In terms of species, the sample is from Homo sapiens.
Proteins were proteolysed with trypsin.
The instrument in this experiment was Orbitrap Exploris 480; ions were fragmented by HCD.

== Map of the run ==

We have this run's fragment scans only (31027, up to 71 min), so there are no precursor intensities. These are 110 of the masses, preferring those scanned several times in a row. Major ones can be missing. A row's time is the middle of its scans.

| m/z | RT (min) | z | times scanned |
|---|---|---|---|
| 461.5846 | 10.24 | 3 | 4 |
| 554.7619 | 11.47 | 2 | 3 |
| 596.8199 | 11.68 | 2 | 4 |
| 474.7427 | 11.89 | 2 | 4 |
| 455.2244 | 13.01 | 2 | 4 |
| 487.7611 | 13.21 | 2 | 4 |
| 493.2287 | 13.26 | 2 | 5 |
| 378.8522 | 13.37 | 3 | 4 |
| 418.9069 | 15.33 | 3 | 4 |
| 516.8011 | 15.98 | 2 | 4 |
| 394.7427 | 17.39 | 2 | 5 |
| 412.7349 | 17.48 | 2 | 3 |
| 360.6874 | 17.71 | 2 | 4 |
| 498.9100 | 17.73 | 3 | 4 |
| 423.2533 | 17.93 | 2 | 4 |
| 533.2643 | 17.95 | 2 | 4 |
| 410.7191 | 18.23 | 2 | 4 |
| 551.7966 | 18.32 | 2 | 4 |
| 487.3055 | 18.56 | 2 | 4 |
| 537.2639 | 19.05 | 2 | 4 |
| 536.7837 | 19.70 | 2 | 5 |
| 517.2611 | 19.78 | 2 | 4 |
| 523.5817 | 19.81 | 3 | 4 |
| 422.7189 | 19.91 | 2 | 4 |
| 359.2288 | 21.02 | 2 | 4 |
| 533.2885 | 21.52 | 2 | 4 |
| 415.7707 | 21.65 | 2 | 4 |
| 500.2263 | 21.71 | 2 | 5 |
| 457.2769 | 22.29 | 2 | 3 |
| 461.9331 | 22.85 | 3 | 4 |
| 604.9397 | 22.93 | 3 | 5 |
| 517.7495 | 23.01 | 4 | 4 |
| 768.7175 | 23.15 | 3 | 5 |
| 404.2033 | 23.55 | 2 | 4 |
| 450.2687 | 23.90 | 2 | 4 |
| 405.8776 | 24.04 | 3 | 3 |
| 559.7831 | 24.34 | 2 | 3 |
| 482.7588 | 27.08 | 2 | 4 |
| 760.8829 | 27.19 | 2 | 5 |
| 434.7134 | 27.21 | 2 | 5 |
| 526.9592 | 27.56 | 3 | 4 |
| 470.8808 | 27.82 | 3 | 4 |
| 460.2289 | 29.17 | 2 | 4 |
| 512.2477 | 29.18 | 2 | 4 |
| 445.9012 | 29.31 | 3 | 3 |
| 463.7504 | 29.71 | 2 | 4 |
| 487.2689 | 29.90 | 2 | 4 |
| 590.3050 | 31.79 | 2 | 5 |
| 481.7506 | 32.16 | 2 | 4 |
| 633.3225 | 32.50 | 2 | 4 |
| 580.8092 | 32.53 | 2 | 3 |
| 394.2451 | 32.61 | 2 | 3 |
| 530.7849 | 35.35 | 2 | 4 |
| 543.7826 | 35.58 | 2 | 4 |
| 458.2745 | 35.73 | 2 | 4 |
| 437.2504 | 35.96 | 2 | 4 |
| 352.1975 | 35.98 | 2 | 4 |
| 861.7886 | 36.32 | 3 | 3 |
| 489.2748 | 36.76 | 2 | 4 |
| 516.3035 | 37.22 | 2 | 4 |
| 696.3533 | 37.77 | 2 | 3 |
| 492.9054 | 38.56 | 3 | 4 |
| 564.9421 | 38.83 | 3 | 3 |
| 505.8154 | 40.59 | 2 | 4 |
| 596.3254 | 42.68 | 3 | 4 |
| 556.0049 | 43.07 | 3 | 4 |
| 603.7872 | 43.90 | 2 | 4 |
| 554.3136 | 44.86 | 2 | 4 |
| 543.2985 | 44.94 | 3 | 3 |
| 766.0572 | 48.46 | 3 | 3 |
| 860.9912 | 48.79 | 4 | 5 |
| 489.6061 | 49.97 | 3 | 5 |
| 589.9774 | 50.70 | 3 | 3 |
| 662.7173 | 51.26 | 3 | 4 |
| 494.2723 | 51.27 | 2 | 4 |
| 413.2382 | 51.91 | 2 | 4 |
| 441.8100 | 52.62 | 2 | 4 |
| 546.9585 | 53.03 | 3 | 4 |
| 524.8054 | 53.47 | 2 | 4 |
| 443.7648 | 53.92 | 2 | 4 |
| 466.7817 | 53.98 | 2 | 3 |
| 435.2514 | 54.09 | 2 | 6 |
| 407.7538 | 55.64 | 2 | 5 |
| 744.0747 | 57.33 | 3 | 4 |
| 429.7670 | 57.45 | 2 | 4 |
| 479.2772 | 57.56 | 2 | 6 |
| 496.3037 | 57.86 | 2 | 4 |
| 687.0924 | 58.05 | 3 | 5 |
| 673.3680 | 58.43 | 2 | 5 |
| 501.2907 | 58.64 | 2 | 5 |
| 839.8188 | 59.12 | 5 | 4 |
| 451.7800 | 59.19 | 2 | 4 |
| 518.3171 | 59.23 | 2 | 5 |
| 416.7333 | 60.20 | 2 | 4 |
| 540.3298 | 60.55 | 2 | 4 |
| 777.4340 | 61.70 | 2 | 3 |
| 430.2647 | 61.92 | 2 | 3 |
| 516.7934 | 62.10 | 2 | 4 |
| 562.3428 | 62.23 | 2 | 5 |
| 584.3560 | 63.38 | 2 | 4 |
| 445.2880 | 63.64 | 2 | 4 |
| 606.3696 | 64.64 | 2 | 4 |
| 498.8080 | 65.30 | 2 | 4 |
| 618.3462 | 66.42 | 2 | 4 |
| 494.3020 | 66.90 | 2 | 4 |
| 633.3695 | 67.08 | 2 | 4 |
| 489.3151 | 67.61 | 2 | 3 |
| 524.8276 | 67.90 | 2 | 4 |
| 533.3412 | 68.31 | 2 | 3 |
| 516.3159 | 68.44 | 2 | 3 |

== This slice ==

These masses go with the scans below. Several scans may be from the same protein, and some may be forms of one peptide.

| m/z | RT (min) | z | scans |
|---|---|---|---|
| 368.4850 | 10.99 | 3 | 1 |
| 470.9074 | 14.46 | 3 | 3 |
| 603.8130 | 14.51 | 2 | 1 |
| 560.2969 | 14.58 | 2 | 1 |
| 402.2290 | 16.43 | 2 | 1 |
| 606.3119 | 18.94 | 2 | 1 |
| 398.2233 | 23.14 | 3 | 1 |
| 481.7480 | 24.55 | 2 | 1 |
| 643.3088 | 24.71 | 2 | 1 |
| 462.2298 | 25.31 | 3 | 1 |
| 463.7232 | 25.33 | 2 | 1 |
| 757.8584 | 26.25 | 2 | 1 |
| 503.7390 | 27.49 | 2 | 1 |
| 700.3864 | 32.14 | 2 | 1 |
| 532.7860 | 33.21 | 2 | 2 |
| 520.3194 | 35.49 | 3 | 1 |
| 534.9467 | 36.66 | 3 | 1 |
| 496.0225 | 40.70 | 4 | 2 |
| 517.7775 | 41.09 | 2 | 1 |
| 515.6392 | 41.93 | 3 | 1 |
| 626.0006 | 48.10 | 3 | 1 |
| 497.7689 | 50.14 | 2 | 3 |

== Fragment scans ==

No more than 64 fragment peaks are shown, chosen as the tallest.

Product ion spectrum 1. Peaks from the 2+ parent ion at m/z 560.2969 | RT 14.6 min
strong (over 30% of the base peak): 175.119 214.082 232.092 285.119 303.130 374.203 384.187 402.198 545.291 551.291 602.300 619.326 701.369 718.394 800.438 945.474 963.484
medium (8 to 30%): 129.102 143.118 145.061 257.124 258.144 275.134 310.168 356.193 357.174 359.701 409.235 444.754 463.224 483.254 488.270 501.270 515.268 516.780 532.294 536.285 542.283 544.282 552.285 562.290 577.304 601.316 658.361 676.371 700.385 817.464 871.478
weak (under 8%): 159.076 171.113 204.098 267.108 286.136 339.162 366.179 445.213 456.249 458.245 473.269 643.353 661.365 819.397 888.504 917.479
Peak identities: 175.119 [y1], 532.294 [y5], 619.326 [y6], 310.168 [y6^2], 718.394 [y7], 359.701 [y7^2], 817.464 [y8], 409.235 [y8^2], 888.504 [y9], 444.754 [y9^2], 488.270 [y10^2], 516.780 [y11^2], 145.061 [b2], 232.092 [b3], 303.130 [b4], 402.198 [b5], 501.270 [b6], 945.474 [b11], 458.245 [y4-17], 515.268 [y5-17], 601.316 [y6-18], 602.300 [y6-17], 700.385 [y7-18], 701.369 [y7-17], 800.438 [y8-17], 871.478 [y9-17], 214.082 [b3-18], 285.119 [b4-18], 384.187 [b5-18], 483.254 [b6-18], 204.098 [a3], 275.134 [a4], 374.203 [a5], 473.269 [a6], 917.479 [a11], 551.291 [precursor-18^2], 143.118 [int AV-28], 159.076 [int SA], 171.113 [int AV], 258.144 [int SAV]
Peptide call: SGSAVVSGGSRR, 99%
From: Keratin, type II cytoskeletal 2 epidermal (KRT2, P35908) (or a close relative)

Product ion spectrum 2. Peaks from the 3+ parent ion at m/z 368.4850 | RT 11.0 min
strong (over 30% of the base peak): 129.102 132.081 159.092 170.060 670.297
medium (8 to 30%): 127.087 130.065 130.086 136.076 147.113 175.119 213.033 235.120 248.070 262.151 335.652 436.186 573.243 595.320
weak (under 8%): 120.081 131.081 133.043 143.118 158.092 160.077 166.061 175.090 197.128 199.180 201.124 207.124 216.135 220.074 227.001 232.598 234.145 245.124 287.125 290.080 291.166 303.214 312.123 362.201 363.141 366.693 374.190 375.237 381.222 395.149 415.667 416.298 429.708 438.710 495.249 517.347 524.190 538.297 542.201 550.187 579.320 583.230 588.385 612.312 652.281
Peak identities: 147.113 [y1], 436.186 [y3], 573.243 [y4], 287.125 [y4^2], 670.297 [y5], 335.652 [y5^2], 415.667 [y6^2], 129.102 [y1-18], 130.086 [y1-17], 652.281 [y5-18], 395.149 [int C[Carbamidomethyl]PH], 524.190 [int PHC[Carbamidomethyl]E], 133.043 [immonium C(cam)], 159.092 [immonium W]
Peptide call: WSC[Carbamidomethyl]PHC[Carbamidomethyl]EK, 99%
From: Chromodomain-helicase-DNA-binding protein 4 (CHD4, Q14839) (or a close relative)

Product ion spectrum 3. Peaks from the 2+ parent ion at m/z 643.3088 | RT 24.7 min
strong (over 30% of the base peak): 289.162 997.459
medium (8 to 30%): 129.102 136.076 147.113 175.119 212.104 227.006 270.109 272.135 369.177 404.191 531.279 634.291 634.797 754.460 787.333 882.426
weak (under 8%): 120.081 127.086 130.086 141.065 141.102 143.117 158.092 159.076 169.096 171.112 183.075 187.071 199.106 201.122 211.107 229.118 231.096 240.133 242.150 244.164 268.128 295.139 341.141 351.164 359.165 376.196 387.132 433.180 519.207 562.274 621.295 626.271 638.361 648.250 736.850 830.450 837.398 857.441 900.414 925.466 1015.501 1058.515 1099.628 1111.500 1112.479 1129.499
Peak identities: 175.119 [y1], 289.162 [y2], 404.191 [y3], 519.207 [y4], 648.250 [y5], 211.107 [b2], 268.128 [b3], 369.177 [b4], 638.361 [b6], 882.426 [b8], 997.459 [b9], 1111.500 [b10], 158.092 [y1-17], 272.135 [y2-17], 787.333 [y6-17], 900.414 [y7-17], 351.164 [b4-18], 240.133 [a3], 634.797 [precursor-17^2], 141.065 [int GT-18], 159.076 [int GT]
Peptide call: LN[Ammonia-loss]GTLREDDNR, 70%
From: Splicing factor 1 (SF1, Q15637), if the peptide is right

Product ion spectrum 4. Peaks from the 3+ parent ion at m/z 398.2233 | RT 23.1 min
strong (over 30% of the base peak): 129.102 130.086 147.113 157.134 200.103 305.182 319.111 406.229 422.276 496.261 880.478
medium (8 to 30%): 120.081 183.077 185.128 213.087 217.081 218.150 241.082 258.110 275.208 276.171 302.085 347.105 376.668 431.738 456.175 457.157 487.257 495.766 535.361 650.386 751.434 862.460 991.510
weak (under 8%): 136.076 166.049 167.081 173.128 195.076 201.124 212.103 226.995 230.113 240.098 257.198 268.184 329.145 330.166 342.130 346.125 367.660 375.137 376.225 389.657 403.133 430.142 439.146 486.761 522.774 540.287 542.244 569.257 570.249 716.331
Peak identities: 147.113 [y1], 275.208 [y2], 422.276 [y3], 535.361 [y4], 268.184 [y4^2], 650.386 [y5], 751.434 [y6], 376.225 [y6^2], 880.478 [y7], 540.287 [y9^2], 185.128 [b2], 129.102 [y1-18], 130.086 [y1-17], 257.198 [y2-18], 862.460 [y7-18], 431.738 [y7-18^2], 991.510 [y8-17], 495.766 [y8-18^2], 496.261 [y8-17^2], 157.134 [a2], 200.103 [int AQ], 217.081 [int TD], 230.113 [int QE-28], 240.098 [int QE-18], 258.110 [int QE], 276.171 [int FK], 329.145 [int AQE], 330.166 [int TDI], 346.125 [int ETD], 120.081 [immonium F]
Peptide call: LAQETDIFKK, 99%
From: 40S small subunit processome assembly factor 1 (FSAF1, Q8NDD1)

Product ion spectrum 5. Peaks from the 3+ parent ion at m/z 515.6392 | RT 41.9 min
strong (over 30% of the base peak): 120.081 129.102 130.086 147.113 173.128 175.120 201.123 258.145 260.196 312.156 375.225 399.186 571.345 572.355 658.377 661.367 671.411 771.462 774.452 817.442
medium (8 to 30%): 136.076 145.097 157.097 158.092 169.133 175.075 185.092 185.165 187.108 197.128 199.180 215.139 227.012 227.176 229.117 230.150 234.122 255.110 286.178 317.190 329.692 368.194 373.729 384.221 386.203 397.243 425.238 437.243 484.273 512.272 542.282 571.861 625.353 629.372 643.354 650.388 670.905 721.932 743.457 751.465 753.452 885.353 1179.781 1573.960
Peak identities: 147.113 [y1], 260.196 [y2], 375.225 [y3], 571.345 [y5], 286.178 [y5^2], 658.377 [y6], 329.692 [y6^2], 771.462 [y7], 661.367 [b6], 774.452 [b7], 129.102 [y1-18], 130.086 [y1-17], 753.452 [y7-18], 312.156 [int PVD], 386.203 [int NGTL], 397.243 [int LSPV], 399.186 [int SPVD], 425.238 [int PVDI], 120.081 [immonium F]
Peptide call: FKNGTLILSPVDIK, 99%
From: 40S small subunit processome assembly factor 1 (FSAF1, Q8NDD1)

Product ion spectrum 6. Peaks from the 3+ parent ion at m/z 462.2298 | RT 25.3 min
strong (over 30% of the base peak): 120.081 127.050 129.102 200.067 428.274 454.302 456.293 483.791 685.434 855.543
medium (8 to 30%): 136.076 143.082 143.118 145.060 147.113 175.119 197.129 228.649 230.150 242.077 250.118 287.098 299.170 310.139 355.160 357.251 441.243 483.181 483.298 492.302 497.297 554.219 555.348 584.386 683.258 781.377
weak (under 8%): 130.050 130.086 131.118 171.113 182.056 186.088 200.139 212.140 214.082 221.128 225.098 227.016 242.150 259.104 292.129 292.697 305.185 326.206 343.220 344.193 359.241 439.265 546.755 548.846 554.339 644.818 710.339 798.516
Peak identities: 147.113 [y1], 357.251 [y3], 454.302 [y4], 555.348 [y5], 225.098 [b2], 483.181 [b4], 554.219 [b5], 683.258 [b6], 129.102 [y1-18], 130.086 [y1-17], 120.081 [immonium F]
Peptide call: HSEEAEFTPPLK, 99%
From: DNA-directed RNA polymerase I subunit RPA43 (POLR1F, Q3B726)

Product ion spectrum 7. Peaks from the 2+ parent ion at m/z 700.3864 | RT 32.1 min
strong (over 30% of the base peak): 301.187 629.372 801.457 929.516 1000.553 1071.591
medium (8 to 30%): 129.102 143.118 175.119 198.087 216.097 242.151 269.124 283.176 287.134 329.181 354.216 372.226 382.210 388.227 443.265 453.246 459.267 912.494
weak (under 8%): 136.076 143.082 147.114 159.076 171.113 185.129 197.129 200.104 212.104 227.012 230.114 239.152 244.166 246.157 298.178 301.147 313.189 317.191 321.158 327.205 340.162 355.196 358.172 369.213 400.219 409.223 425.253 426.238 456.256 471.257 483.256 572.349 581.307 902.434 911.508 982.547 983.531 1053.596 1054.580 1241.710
Peak identities: 175.119 [y1], 246.157 [y2], 317.191 [y3], 388.227 [y4], 459.267 [y5], 572.349 [y6], 629.372 [y7], 801.457 [y9], 929.516 [y10], 1000.553 [y11], 1071.591 [y12], 159.076 [b2], 216.097 [b3], 329.181 [b4], 400.219 [b5], 471.257 [b6], 911.508 [y10-18], 912.494 [y10-17], 456.256 [y10-18^2], 982.547 [y11-18], 983.531 [y11-17], 198.087 [b3-18], 382.210 [b5-18], 453.246 [b6-18], 581.307 [b7-18], 301.187 [a4], 372.226 [a5], 143.082 [int AA], 143.118 [int GI-28], 171.113 [int GI], 185.129 [int IA], 200.104 [int AQ], 212.104 [int QT-18], 230.114 [int QT], 242.151 [int GIA], 313.189 [int GIAA], 327.205 [int IAAA], 358.172 [int QTAG]
Peptide call: GTGIAAQTAGIAAAAR, 99%
From: Small ribosomal subunit protein uS11m (MRPS11, P82912)

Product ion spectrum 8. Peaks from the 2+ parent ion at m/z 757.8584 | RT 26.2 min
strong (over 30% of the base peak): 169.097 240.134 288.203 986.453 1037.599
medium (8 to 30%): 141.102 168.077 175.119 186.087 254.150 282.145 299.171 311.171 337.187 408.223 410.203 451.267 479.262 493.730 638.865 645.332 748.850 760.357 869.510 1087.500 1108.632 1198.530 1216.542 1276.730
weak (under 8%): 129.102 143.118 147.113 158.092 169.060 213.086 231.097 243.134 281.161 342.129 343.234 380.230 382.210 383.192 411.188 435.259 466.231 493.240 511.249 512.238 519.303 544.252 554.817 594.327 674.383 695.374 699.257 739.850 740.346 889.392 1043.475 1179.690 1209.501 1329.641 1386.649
Peak identities: 175.119 [y1], 288.203 [y2], 645.332 [y5], 760.357 [y6], 889.392 [y7], 986.453 [y8], 493.730 [y8^2], 1087.500 [y9], 544.252 [y9^2], 1216.542 [y10], 1386.649 [y12], 186.087 [b2], 299.171 [b3], 1198.530 [y10-18], 168.077 [b2-18], 169.060 [b2-17], 281.161 [b3-18], 282.145 [b3-17], 410.203 [b4-18], 411.188 [b4-17], 511.249 [b5-18], 512.238 [b5-17], 1209.501 [b11-18], 158.092 [a2], 748.850 [precursor-18^2], 213.086 [int ET-18], 231.097 [int ET], 243.134 [int IE], 342.129 [int PED], 699.257 [int PEDQND]
Peptide call: QGIETPEDQNDLR, 99%
From: Splicing factor 1 (SF1, Q15637)

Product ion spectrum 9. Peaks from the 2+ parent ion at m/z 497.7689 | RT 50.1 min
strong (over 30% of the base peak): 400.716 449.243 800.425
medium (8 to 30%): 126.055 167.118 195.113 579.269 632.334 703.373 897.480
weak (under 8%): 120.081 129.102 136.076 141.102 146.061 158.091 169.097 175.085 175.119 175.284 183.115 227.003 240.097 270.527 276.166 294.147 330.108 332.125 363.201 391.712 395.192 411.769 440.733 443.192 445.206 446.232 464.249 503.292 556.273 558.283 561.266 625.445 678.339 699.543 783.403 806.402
Peak identities: 175.119 [y1], 503.292 [y4], 632.334 [y5], 703.373 [y6], 800.425 [y7], 400.716 [y7^2], 897.480 [y8], 449.243 [y8^2], 195.113 [b2], 363.201 [b4], 158.091 [y1-17], 783.403 [y7-17], 391.712 [y7-18^2], 440.733 [y8-17^2], 167.118 [a2], 141.102 [int PA-28], 169.097 [int PA], 395.192 [int PPAE]
Peptide call: PPPAEQLSR, 99%

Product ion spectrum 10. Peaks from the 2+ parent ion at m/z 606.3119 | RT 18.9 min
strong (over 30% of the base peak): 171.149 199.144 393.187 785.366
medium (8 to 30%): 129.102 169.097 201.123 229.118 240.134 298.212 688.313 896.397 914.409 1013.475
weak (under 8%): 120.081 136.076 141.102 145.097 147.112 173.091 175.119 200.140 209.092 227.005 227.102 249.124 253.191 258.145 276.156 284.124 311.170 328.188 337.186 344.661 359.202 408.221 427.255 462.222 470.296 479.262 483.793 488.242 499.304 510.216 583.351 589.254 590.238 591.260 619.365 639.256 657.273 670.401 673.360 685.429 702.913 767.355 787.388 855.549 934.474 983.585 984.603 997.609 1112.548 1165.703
Peak identities: 147.112 [y1], 276.156 [y2], 462.222 [y4], 591.260 [y5], 688.313 [y6], 344.661 [y6^2], 785.366 [y7], 393.187 [y7^2], 914.409 [y8], 1013.475 [y9], 1112.548 [y10], 199.144 [b2], 298.212 [b3], 427.255 [b4], 129.102 [y1-18], 258.145 [y2-18], 767.355 [y7-18], 896.397 [y8-18], 171.149 [a2], 201.123 [int VE-28], 209.092 [int EP-18], 227.102 [int EP], 229.118 [int VE], 284.124 [int PEG], 328.188 [int VVE], 510.216 [int PPEGE]
Peptide call: VVVEPPEGEEK, 99%
From: Chromodomain-helicase-DNA-binding protein 4 (CHD4, Q14839)

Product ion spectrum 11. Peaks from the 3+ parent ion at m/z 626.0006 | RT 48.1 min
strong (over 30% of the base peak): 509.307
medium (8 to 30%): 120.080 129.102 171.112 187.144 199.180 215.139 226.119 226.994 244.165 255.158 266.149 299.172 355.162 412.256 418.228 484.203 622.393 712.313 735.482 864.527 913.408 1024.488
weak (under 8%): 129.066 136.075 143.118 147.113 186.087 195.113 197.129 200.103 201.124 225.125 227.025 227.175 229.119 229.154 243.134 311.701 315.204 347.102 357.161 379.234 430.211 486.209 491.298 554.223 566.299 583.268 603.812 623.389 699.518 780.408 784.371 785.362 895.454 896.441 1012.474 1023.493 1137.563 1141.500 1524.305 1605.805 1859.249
Peak identities: 147.113 [y1], 244.165 [y2], 315.204 [y3], 412.256 [y4], 509.307 [y5], 255.158 [y5^2], 622.393 [y6], 311.701 [y6^2], 735.482 [y7], 864.527 [y8], 171.112 [b2], 299.172 [b3], 430.211 [b4], 784.371 [b7], 913.408 [b8], 1012.474 [b9], 129.102 [y1-18], 780.408 [y14-18^2], 143.118 [a2], 195.113 [int PP], 199.180 [int LL-28], 200.103 [int AQ], 201.124 [int EV-28], 215.139 [int EL-28], 225.125 [int EL-18], 226.119 [int PQ], 227.175 [int LL], 229.119 [int EV], 243.134 [int EL], 266.149 [int PPA], 355.162 [int PQE], 357.161 [int QMP], 379.234 [int LPPA], 484.203 [int PQEE], 583.268 [int PQEEV], 712.313 [int PQEEVE]
Peptide call: VAQMPQEEVELLPPAPK, 99%
From: Bromodomain-containing protein 3 (BRD3, Q15059)

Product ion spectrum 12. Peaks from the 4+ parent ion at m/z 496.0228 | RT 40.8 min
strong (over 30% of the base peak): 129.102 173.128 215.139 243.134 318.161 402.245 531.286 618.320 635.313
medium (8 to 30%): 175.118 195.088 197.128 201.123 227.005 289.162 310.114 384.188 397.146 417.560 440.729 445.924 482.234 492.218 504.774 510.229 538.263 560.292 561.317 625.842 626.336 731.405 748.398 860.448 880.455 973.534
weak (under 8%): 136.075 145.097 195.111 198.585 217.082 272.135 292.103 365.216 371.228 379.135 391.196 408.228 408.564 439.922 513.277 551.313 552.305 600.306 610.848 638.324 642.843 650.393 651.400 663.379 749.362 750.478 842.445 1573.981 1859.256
Peak identities: 175.118 [y1], 289.162 [y2], 402.245 [y3], 531.286 [y4], 618.320 [y5], 731.405 [y6], 860.448 [y7], 973.534 [y8], 551.313 [y9^2], 195.088 [b2], 310.114 [b3], 397.146 [b4], 510.229 [b5], 638.324 [b6], 384.188 [b7^2], 880.455 [b8], 440.729 [b8^2], 504.774 [b9^2], 561.317 [b10^2], 625.842 [b11^2], 417.560 [b11^3], 272.135 [y2-17], 513.277 [y4-18], 600.306 [y5-18], 842.445 [y7-18], 663.379 [y11-18^2], 292.103 [b3-18], 379.135 [b4-18], 492.218 [b5-18], 749.362 [b7-18], 482.234 [a5], 173.128 [int SL-28], 201.123 [int SL], 215.139 [int EI-28], 217.082 [int SE], 243.134 [int EI], 371.228 [int LKE]
Peptide call: HGDSLKEIKIEISELNR, 99%
From: Keratin, type II cytoskeletal 2 epidermal (KRT2, P35908) (or a close relative)

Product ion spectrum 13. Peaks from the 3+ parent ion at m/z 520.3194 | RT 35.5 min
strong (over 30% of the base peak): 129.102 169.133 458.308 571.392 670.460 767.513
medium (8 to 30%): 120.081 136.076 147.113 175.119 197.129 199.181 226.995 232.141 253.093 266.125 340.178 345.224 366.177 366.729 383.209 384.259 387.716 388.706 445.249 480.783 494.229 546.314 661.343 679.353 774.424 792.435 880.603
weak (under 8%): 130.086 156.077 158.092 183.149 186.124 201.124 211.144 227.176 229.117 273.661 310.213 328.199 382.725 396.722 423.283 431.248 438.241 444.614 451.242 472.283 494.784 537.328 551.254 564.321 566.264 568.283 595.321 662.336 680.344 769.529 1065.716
Peak identities: 175.119 [y1], 232.141 [y2], 345.224 [y3], 458.308 [y4], 571.392 [y5], 670.460 [y6], 767.513 [y7], 384.259 [y7^2], 880.603 [y8], 1065.716 [y10], 229.117 [b2], 366.177 [b3], 494.229 [b4], 551.254 [b5], 679.353 [b6], 340.178 [b6^2], 792.435 [b7], 396.722 [b7^2], 445.249 [b8^2], 494.784 [b9^2], 158.092 [y1-17], 328.199 [y3-17], 661.343 [b6-18], 774.424 [b7-18], 387.716 [b7-18^2], 201.124 [a2], 169.133 [int PV-28], 183.149 [int LP-28], 186.124 [int GK], 197.129 [int PV], 199.181 [int LL-28], 211.144 [int LP], 227.176 [int LL], 253.093 [int DH], 266.125 [int HQ], 310.213 [int LPV], 451.242 [int HQGK]
Peptide call: IDHQGKLPVLLLGR, 99%
From: Serine protease HTRA1 (HTRA1, Q92743)

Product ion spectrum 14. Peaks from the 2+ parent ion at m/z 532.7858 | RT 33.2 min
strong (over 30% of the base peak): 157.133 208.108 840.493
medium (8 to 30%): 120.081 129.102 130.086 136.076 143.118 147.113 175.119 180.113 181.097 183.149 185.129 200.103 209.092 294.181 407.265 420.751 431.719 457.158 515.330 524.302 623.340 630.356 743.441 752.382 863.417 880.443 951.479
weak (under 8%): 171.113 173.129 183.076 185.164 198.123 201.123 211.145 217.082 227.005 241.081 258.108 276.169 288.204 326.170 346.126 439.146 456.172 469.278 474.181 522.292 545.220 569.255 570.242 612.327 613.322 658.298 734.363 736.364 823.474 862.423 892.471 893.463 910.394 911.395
Compared with scan 4, the neutral mass is about 128.09 Da lighter. Recurring here: that scan's b2 and y1. Shifted by that mass: that scan's y3 to 294.181 (y2 here), y4 to 407.265 (y3 here), y5 to 522.292 (y4 here), y6 to 623.340 (y5 here), y7 to 752.382 (y6 here).
Peak identities: 147.113 [y1], 294.181 [y2], 407.265 [y3], 522.292 [y4], 623.340 [y5], 752.382 [y6], 880.443 [y7], 951.479 [y8], 185.129 [b2], 129.102 [y1-18], 130.086 [y1-17], 276.169 [y2-18], 862.423 [y7-18], 863.417 [y7-17], 431.719 [y7-18^2], 157.133 [a2], 346.126 [int ETD], 474.181 [int QETD], 120.081 [immonium F]
Peptide call: LAQETDIFK, 99%
From: 40S small subunit processome assembly factor 1 (FSAF1, Q8NDD1)

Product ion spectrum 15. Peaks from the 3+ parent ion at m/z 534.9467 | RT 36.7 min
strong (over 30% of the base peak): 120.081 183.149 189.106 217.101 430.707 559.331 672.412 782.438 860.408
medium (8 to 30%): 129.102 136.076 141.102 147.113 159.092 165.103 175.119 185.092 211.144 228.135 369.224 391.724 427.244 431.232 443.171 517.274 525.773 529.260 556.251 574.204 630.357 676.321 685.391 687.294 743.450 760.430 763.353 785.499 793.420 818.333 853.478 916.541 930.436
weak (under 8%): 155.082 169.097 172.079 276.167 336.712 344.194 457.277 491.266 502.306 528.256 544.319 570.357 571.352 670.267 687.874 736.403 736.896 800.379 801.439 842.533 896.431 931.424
Peak identities: 147.113 [y1], 502.306 [y4], 559.331 [y5], 672.412 [y6], 336.712 [y6^2], 785.499 [y7], 916.541 [y8], 687.874 [y12^2], 736.403 [y13^2], 491.266 [y13^3], 574.204 [b5], 687.294 [b6], 818.333 [b7], 931.424 [b8], 129.102 [y1-18], 670.267 [b6-17], 443.171 [int PAC[Carbamidomethyl]N], 556.251 [int PAC[Carbamidomethyl]NI]
Peptide call: MPAC[Carbamidomethyl]NIMLLGAQRK, 99%
From: U4/U6 small nuclear ribonucleoprotein Prp31 (PRPF31, Q8WWY3)

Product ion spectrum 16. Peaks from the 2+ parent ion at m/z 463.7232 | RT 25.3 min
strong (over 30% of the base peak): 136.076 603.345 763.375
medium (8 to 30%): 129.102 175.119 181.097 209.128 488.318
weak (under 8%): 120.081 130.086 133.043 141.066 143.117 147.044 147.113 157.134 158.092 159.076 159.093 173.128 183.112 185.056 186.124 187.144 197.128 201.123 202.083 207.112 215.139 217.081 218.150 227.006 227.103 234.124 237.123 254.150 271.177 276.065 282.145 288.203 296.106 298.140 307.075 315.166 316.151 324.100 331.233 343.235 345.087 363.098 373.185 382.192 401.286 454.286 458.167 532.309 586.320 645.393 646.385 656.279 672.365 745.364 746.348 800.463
Peak identities: 175.119 [y1], 288.203 [y2], 401.286 [y3], 488.318 [y4], 603.345 [y5], 763.375 [y6], 382.192 [y6^2], 324.100 [b2], 158.092 [y1-17], 271.177 [y2-17], 586.320 [y5-17], 745.364 [y6-18], 746.348 [y6-17], 373.185 [y6-18^2], 296.106 [a2], 173.128 [int SI-28], 183.112 [int SI-18], 201.123 [int SI], 276.065 [int C[Carbamidomethyl]D], 298.140 [int DSI-18], 316.151 [int DSI], 345.087 [int C[Carbamidomethyl]DS-18], 363.098 [int C[Carbamidomethyl]DS], 133.043 [immonium C(cam)], 136.076 [immonium Y]
Peptide call: YC[Carbamidomethyl]DSILR, 99%
From: Bromodomain-containing protein 3 (BRD3, Q15059)

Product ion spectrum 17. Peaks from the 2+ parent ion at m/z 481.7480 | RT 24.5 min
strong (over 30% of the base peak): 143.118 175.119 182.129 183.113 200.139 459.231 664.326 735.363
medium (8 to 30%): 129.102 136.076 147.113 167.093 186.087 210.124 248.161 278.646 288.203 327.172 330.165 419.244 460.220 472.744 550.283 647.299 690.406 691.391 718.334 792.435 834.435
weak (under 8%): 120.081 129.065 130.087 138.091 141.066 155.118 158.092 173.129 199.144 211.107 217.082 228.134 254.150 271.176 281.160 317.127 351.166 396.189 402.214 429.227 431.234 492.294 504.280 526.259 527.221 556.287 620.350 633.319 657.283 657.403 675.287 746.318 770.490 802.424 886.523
Peak identities: 175.119 [y1], 288.203 [y2], 419.244 [y3], 550.283 [y4], 664.326 [y5], 735.363 [y6], 834.435 [y7], 228.134 [b2], 158.092 [y1-17], 402.214 [y3-17], 647.299 [y5-17], 718.334 [y6-17], 210.124 [b2-18], 211.107 [b2-17], 281.160 [b3-18], 396.189 [b4-17], 657.283 [b6-18], 200.139 [a2], 271.176 [a3], 472.744 [precursor-18^2], 186.087 [int AN], 317.127 [int ANM]
Peptide call: QVANMMIR, 99%
From: Vacuolar protein sorting-associated protein 33A (VPS33A, Q96AX1)

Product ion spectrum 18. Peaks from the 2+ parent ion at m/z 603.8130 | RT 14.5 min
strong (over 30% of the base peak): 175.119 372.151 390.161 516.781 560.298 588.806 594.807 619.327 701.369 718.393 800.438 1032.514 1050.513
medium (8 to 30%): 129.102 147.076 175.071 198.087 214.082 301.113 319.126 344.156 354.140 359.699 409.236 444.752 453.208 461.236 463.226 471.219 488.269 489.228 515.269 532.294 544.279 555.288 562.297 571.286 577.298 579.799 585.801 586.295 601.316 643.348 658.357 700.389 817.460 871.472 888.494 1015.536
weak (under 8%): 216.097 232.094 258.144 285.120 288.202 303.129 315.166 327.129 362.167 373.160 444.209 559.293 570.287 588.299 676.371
Against scan 1, the neutral mass is about 87.03 Da heavier. Recurring here: scan 1's y7, y7^2, y8, y8^2, y9, y9^2, y10^2 and y11^2. Shifted by that mass: scan 1's b2 to 232.094 (b3 here), b3 to 319.126 (b4 here), b4 to 390.161 (b5 here), b5 to 489.228 (b6 here), b6 to 588.299 (b7 here).
Peak identities: 175.119 [y1], 532.294 [y5], 619.327 [y6], 718.393 [y7], 359.699 [y7^2], 817.460 [y8], 409.236 [y8^2], 888.494 [y9], 444.752 [y9^2], 488.269 [y10^2], 516.781 [y11^2], 560.298 [y12^2], 175.071 [b2], 232.094 [b3], 319.126 [b4], 390.161 [b5], 489.228 [b6], 588.299 [b7], 1032.514 [b12], 515.269 [y5-17], 601.316 [y6-18], 700.389 [y7-18], 701.369 [y7-17], 800.438 [y8-17], 871.472 [y9-17], 1015.536 [y11-17], 214.082 [b3-18], 301.113 [b4-18], 372.151 [b5-18], 471.219 [b6-18], 570.287 [b7-18], 147.076 [a2], 362.167 [a5], 461.236 [a6], 594.807 [precursor-18^2], 198.087 [int GSA-18], 216.097 [int GSA], 258.144 [int SAV], 303.129 [int SGSA], 315.166 [int GSAV]
Peptide call: SSGSAVVSGGSRR, 99%
From: Keratin, type II cytoskeletal 2 epidermal (KRT2, P35908) (or a close relative)

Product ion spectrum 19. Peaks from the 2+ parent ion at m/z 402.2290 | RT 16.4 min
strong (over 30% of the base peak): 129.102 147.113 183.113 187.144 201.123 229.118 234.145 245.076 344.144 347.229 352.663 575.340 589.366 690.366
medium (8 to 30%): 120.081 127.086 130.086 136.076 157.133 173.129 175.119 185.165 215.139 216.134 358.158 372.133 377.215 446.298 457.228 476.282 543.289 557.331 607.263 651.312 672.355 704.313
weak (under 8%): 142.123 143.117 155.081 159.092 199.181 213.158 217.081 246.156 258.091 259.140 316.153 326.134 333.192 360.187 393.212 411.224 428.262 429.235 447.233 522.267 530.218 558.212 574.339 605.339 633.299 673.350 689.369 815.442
Peak identities: 147.113 [y1], 234.145 [y2], 347.229 [y3], 446.298 [y4], 575.340 [y5], 690.366 [y6], 229.118 [b2], 358.158 [b3], 457.228 [b4], 129.102 [y1-18], 130.086 [y1-17], 216.134 [y2-18], 215.139 [y4-17^2], 557.331 [y5-18], 672.355 [y6-18], 201.123 [a2], 429.235 [a4], 185.165 [int VI-28], 213.158 [int VI], 217.081 [int DE-28], 245.076 [int DE], 326.134 [int DEV-18], 344.144 [int DEV]
Peptide call: LDEVISK, 99%
From: Death domain-associated protein 6 (DAXX, Q9UER7)

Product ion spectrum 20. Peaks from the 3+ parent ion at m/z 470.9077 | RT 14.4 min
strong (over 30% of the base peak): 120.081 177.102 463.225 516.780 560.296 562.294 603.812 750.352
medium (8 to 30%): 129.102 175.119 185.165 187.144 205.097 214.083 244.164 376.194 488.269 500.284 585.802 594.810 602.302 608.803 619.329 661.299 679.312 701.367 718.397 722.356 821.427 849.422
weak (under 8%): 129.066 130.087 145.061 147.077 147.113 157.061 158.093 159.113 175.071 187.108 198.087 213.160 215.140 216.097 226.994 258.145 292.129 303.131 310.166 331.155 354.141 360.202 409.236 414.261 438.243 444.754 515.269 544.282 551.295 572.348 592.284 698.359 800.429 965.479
Against scan 18, the neutral mass is about 204.09 Da heavier. The peaks in common include that scan's y1, y6, y7, y8^2, y9^2, y10^2, y11^2 and y12^2.
Peak identities: 175.119 [y1], 619.329 [y6], 310.166 [y6^2], 718.397 [y7], 409.236 [y8^2], 444.754 [y9^2], 488.269 [y10^2], 516.780 [y11^2], 560.296 [y12^2], 603.812 [y13^2], 205.097 [b2], 292.129 [b3], 158.093 [y1-17], 515.269 [y5-17], 602.302 [y6-17], 701.367 [y7-17], 800.429 [y8-17], 551.295 [y12-18^2], 594.810 [y13-18^2], 177.102 [a2], 145.061 [int SG], 147.077 [int SS-28], 157.061 [int SS-18], 159.113 [int VS-28], 175.071 [int SS], 187.108 [int VS], 198.087 [int GSA-18], 216.097 [int GSA], 258.145 [int SAV], 303.131 [int SGSA], 120.081 [immonium F]
Peptide call: GFSSGSAVVSGGSRR, 99%
From: Keratin, type II cytoskeletal 2 epidermal (KRT2, P35908) (or a close relative)

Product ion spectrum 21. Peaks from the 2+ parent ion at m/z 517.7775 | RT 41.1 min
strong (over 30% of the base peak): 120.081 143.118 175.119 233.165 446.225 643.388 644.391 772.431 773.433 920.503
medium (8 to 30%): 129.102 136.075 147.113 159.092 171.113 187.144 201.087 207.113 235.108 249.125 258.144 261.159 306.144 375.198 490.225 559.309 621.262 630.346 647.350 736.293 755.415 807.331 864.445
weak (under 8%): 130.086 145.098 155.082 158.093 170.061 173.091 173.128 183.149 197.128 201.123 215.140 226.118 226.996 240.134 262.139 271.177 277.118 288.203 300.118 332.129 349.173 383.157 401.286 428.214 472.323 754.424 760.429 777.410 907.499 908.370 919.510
Peak identities: 147.113 [y1], 262.139 [y2], 349.173 [y3], 446.225 [y4], 559.309 [y5], 630.346 [y6], 777.410 [y7], 864.445 [y8], 171.113 [b2], 258.144 [b3], 129.102 [y1-18], 130.086 [y1-17], 428.214 [y4-18], 240.134 [b3-18], 755.415 [b8-18], 143.118 [a2], 173.128 [int IS-28], 201.123 [int IS], 207.113 [int SF-28], 235.108 [int SF], 300.118 [int PSD], 306.144 [int SFA], 120.081 [immonium F]
Peptide call: GISFAIPSDK, 99%
From: Serine protease HTRA1 (HTRA1, Q92743)

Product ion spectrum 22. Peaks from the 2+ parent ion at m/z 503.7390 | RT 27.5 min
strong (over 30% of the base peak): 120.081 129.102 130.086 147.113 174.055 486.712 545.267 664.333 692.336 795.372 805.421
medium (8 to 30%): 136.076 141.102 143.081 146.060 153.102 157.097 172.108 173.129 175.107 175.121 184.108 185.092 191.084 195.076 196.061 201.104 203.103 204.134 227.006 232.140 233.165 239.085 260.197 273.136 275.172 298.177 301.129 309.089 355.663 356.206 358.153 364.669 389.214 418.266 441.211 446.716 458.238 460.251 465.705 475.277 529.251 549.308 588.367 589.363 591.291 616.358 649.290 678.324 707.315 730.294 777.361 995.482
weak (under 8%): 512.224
Peak identities: 147.113 [y1], 260.197 [y2], 418.266 [y4], 549.308 [y5], 664.333 [y6], 795.372 [y7], 446.716 [y8^2], 129.102 [y1-18], 130.086 [y1-17], 777.361 [y7-18], 195.076 [b2-17], 184.108 [a2]
Peptide call: NPMDMGTIK, 99%
From: Bromodomain-containing protein 3 (BRD3, Q15059)

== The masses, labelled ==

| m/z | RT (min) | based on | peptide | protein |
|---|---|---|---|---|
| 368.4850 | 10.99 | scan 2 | WSC[Carbamidomethyl]PHC[Carbamidomethyl]EK | CHD4 (or a close relative) |
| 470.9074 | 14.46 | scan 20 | GFSSGSAVVSGGSRR | KRT2 (or a close relative) |
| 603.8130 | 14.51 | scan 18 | SSGSAVVSGGSRR | KRT2 (or a close relative) |
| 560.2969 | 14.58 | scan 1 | SGSAVVSGGSRR | KRT2 (or a close relative) |
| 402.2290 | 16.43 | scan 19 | LDEVISK | DAXX |
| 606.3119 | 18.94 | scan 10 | VVVEPPEGEEK | CHD4 |
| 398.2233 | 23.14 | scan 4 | LAQETDIFKK | FSAF1 |
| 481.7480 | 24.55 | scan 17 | QVANMMIR | VPS33A |
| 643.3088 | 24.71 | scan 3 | LN[Ammonia-loss]GTLREDDNR (uncertain) | SF1, if the peptide is right |
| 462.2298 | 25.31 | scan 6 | HSEEAEFTPPLK | POLR1F |
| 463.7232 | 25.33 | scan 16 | YC[Carbamidomethyl]DSILR | BRD3 |
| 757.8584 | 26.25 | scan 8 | QGIETPEDQNDLR | SF1 |
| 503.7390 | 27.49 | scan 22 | NPMDMGTIK | BRD3 |
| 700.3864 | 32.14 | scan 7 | GTGIAAQTAGIAAAAR | MRPS11 |
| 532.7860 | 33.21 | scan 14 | LAQETDIFK | FSAF1 |
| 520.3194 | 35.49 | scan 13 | IDHQGKLPVLLLGR | HTRA1 |
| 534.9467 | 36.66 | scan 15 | MPAC[Carbamidomethyl]NIMLLGAQRK | PRPF31 |
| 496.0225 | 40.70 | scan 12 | HGDSLKEIKIEISELNR | KRT2 (or a close relative) |
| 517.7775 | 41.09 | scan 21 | GISFAIPSDK | HTRA1 |
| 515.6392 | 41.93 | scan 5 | FKNGTLILSPVDIK | FSAF1 |
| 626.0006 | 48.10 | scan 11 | VAQMPQEEVELLPPAPK | BRD3 |
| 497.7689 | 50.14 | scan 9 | PPPAEQLSR | - |

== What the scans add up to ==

- Scans 1, 12, 18 and 20: 4 peptides of Keratin, type II cytoskeletal 2 epidermal (KRT2, P35908). These scans cover residues 21-35 and 385-401 of its 639 residues.
- Scans 2 and 10: 2 peptides of Chromodomain-helicase-DNA-binding protein 4 (CHD4, Q14839). These scans cover residues 409-416 and 1607-1617 of its 1912 residues. 1 of the peptides could also come from a close relative.
- Scans 4, 5 and 14: 3 peptides of 40S small subunit processome assembly factor 1 (FSAF1, Q8NDD1). These scans cover residues 231-240 and 271-284 of its 293 residues.
- Scans 11, 16 and 22: 3 peptides of Bromodomain-containing protein 3 (BRD3, Q15059). These scans cover residues 79-87, 137-153 and 314-320 of its 726 residues.
- Scans 13 and 21: 2 peptides of Serine protease HTRA1 (HTRA1, Q92743). These scans cover residues 256-269 and 350-359 of its 480 residues.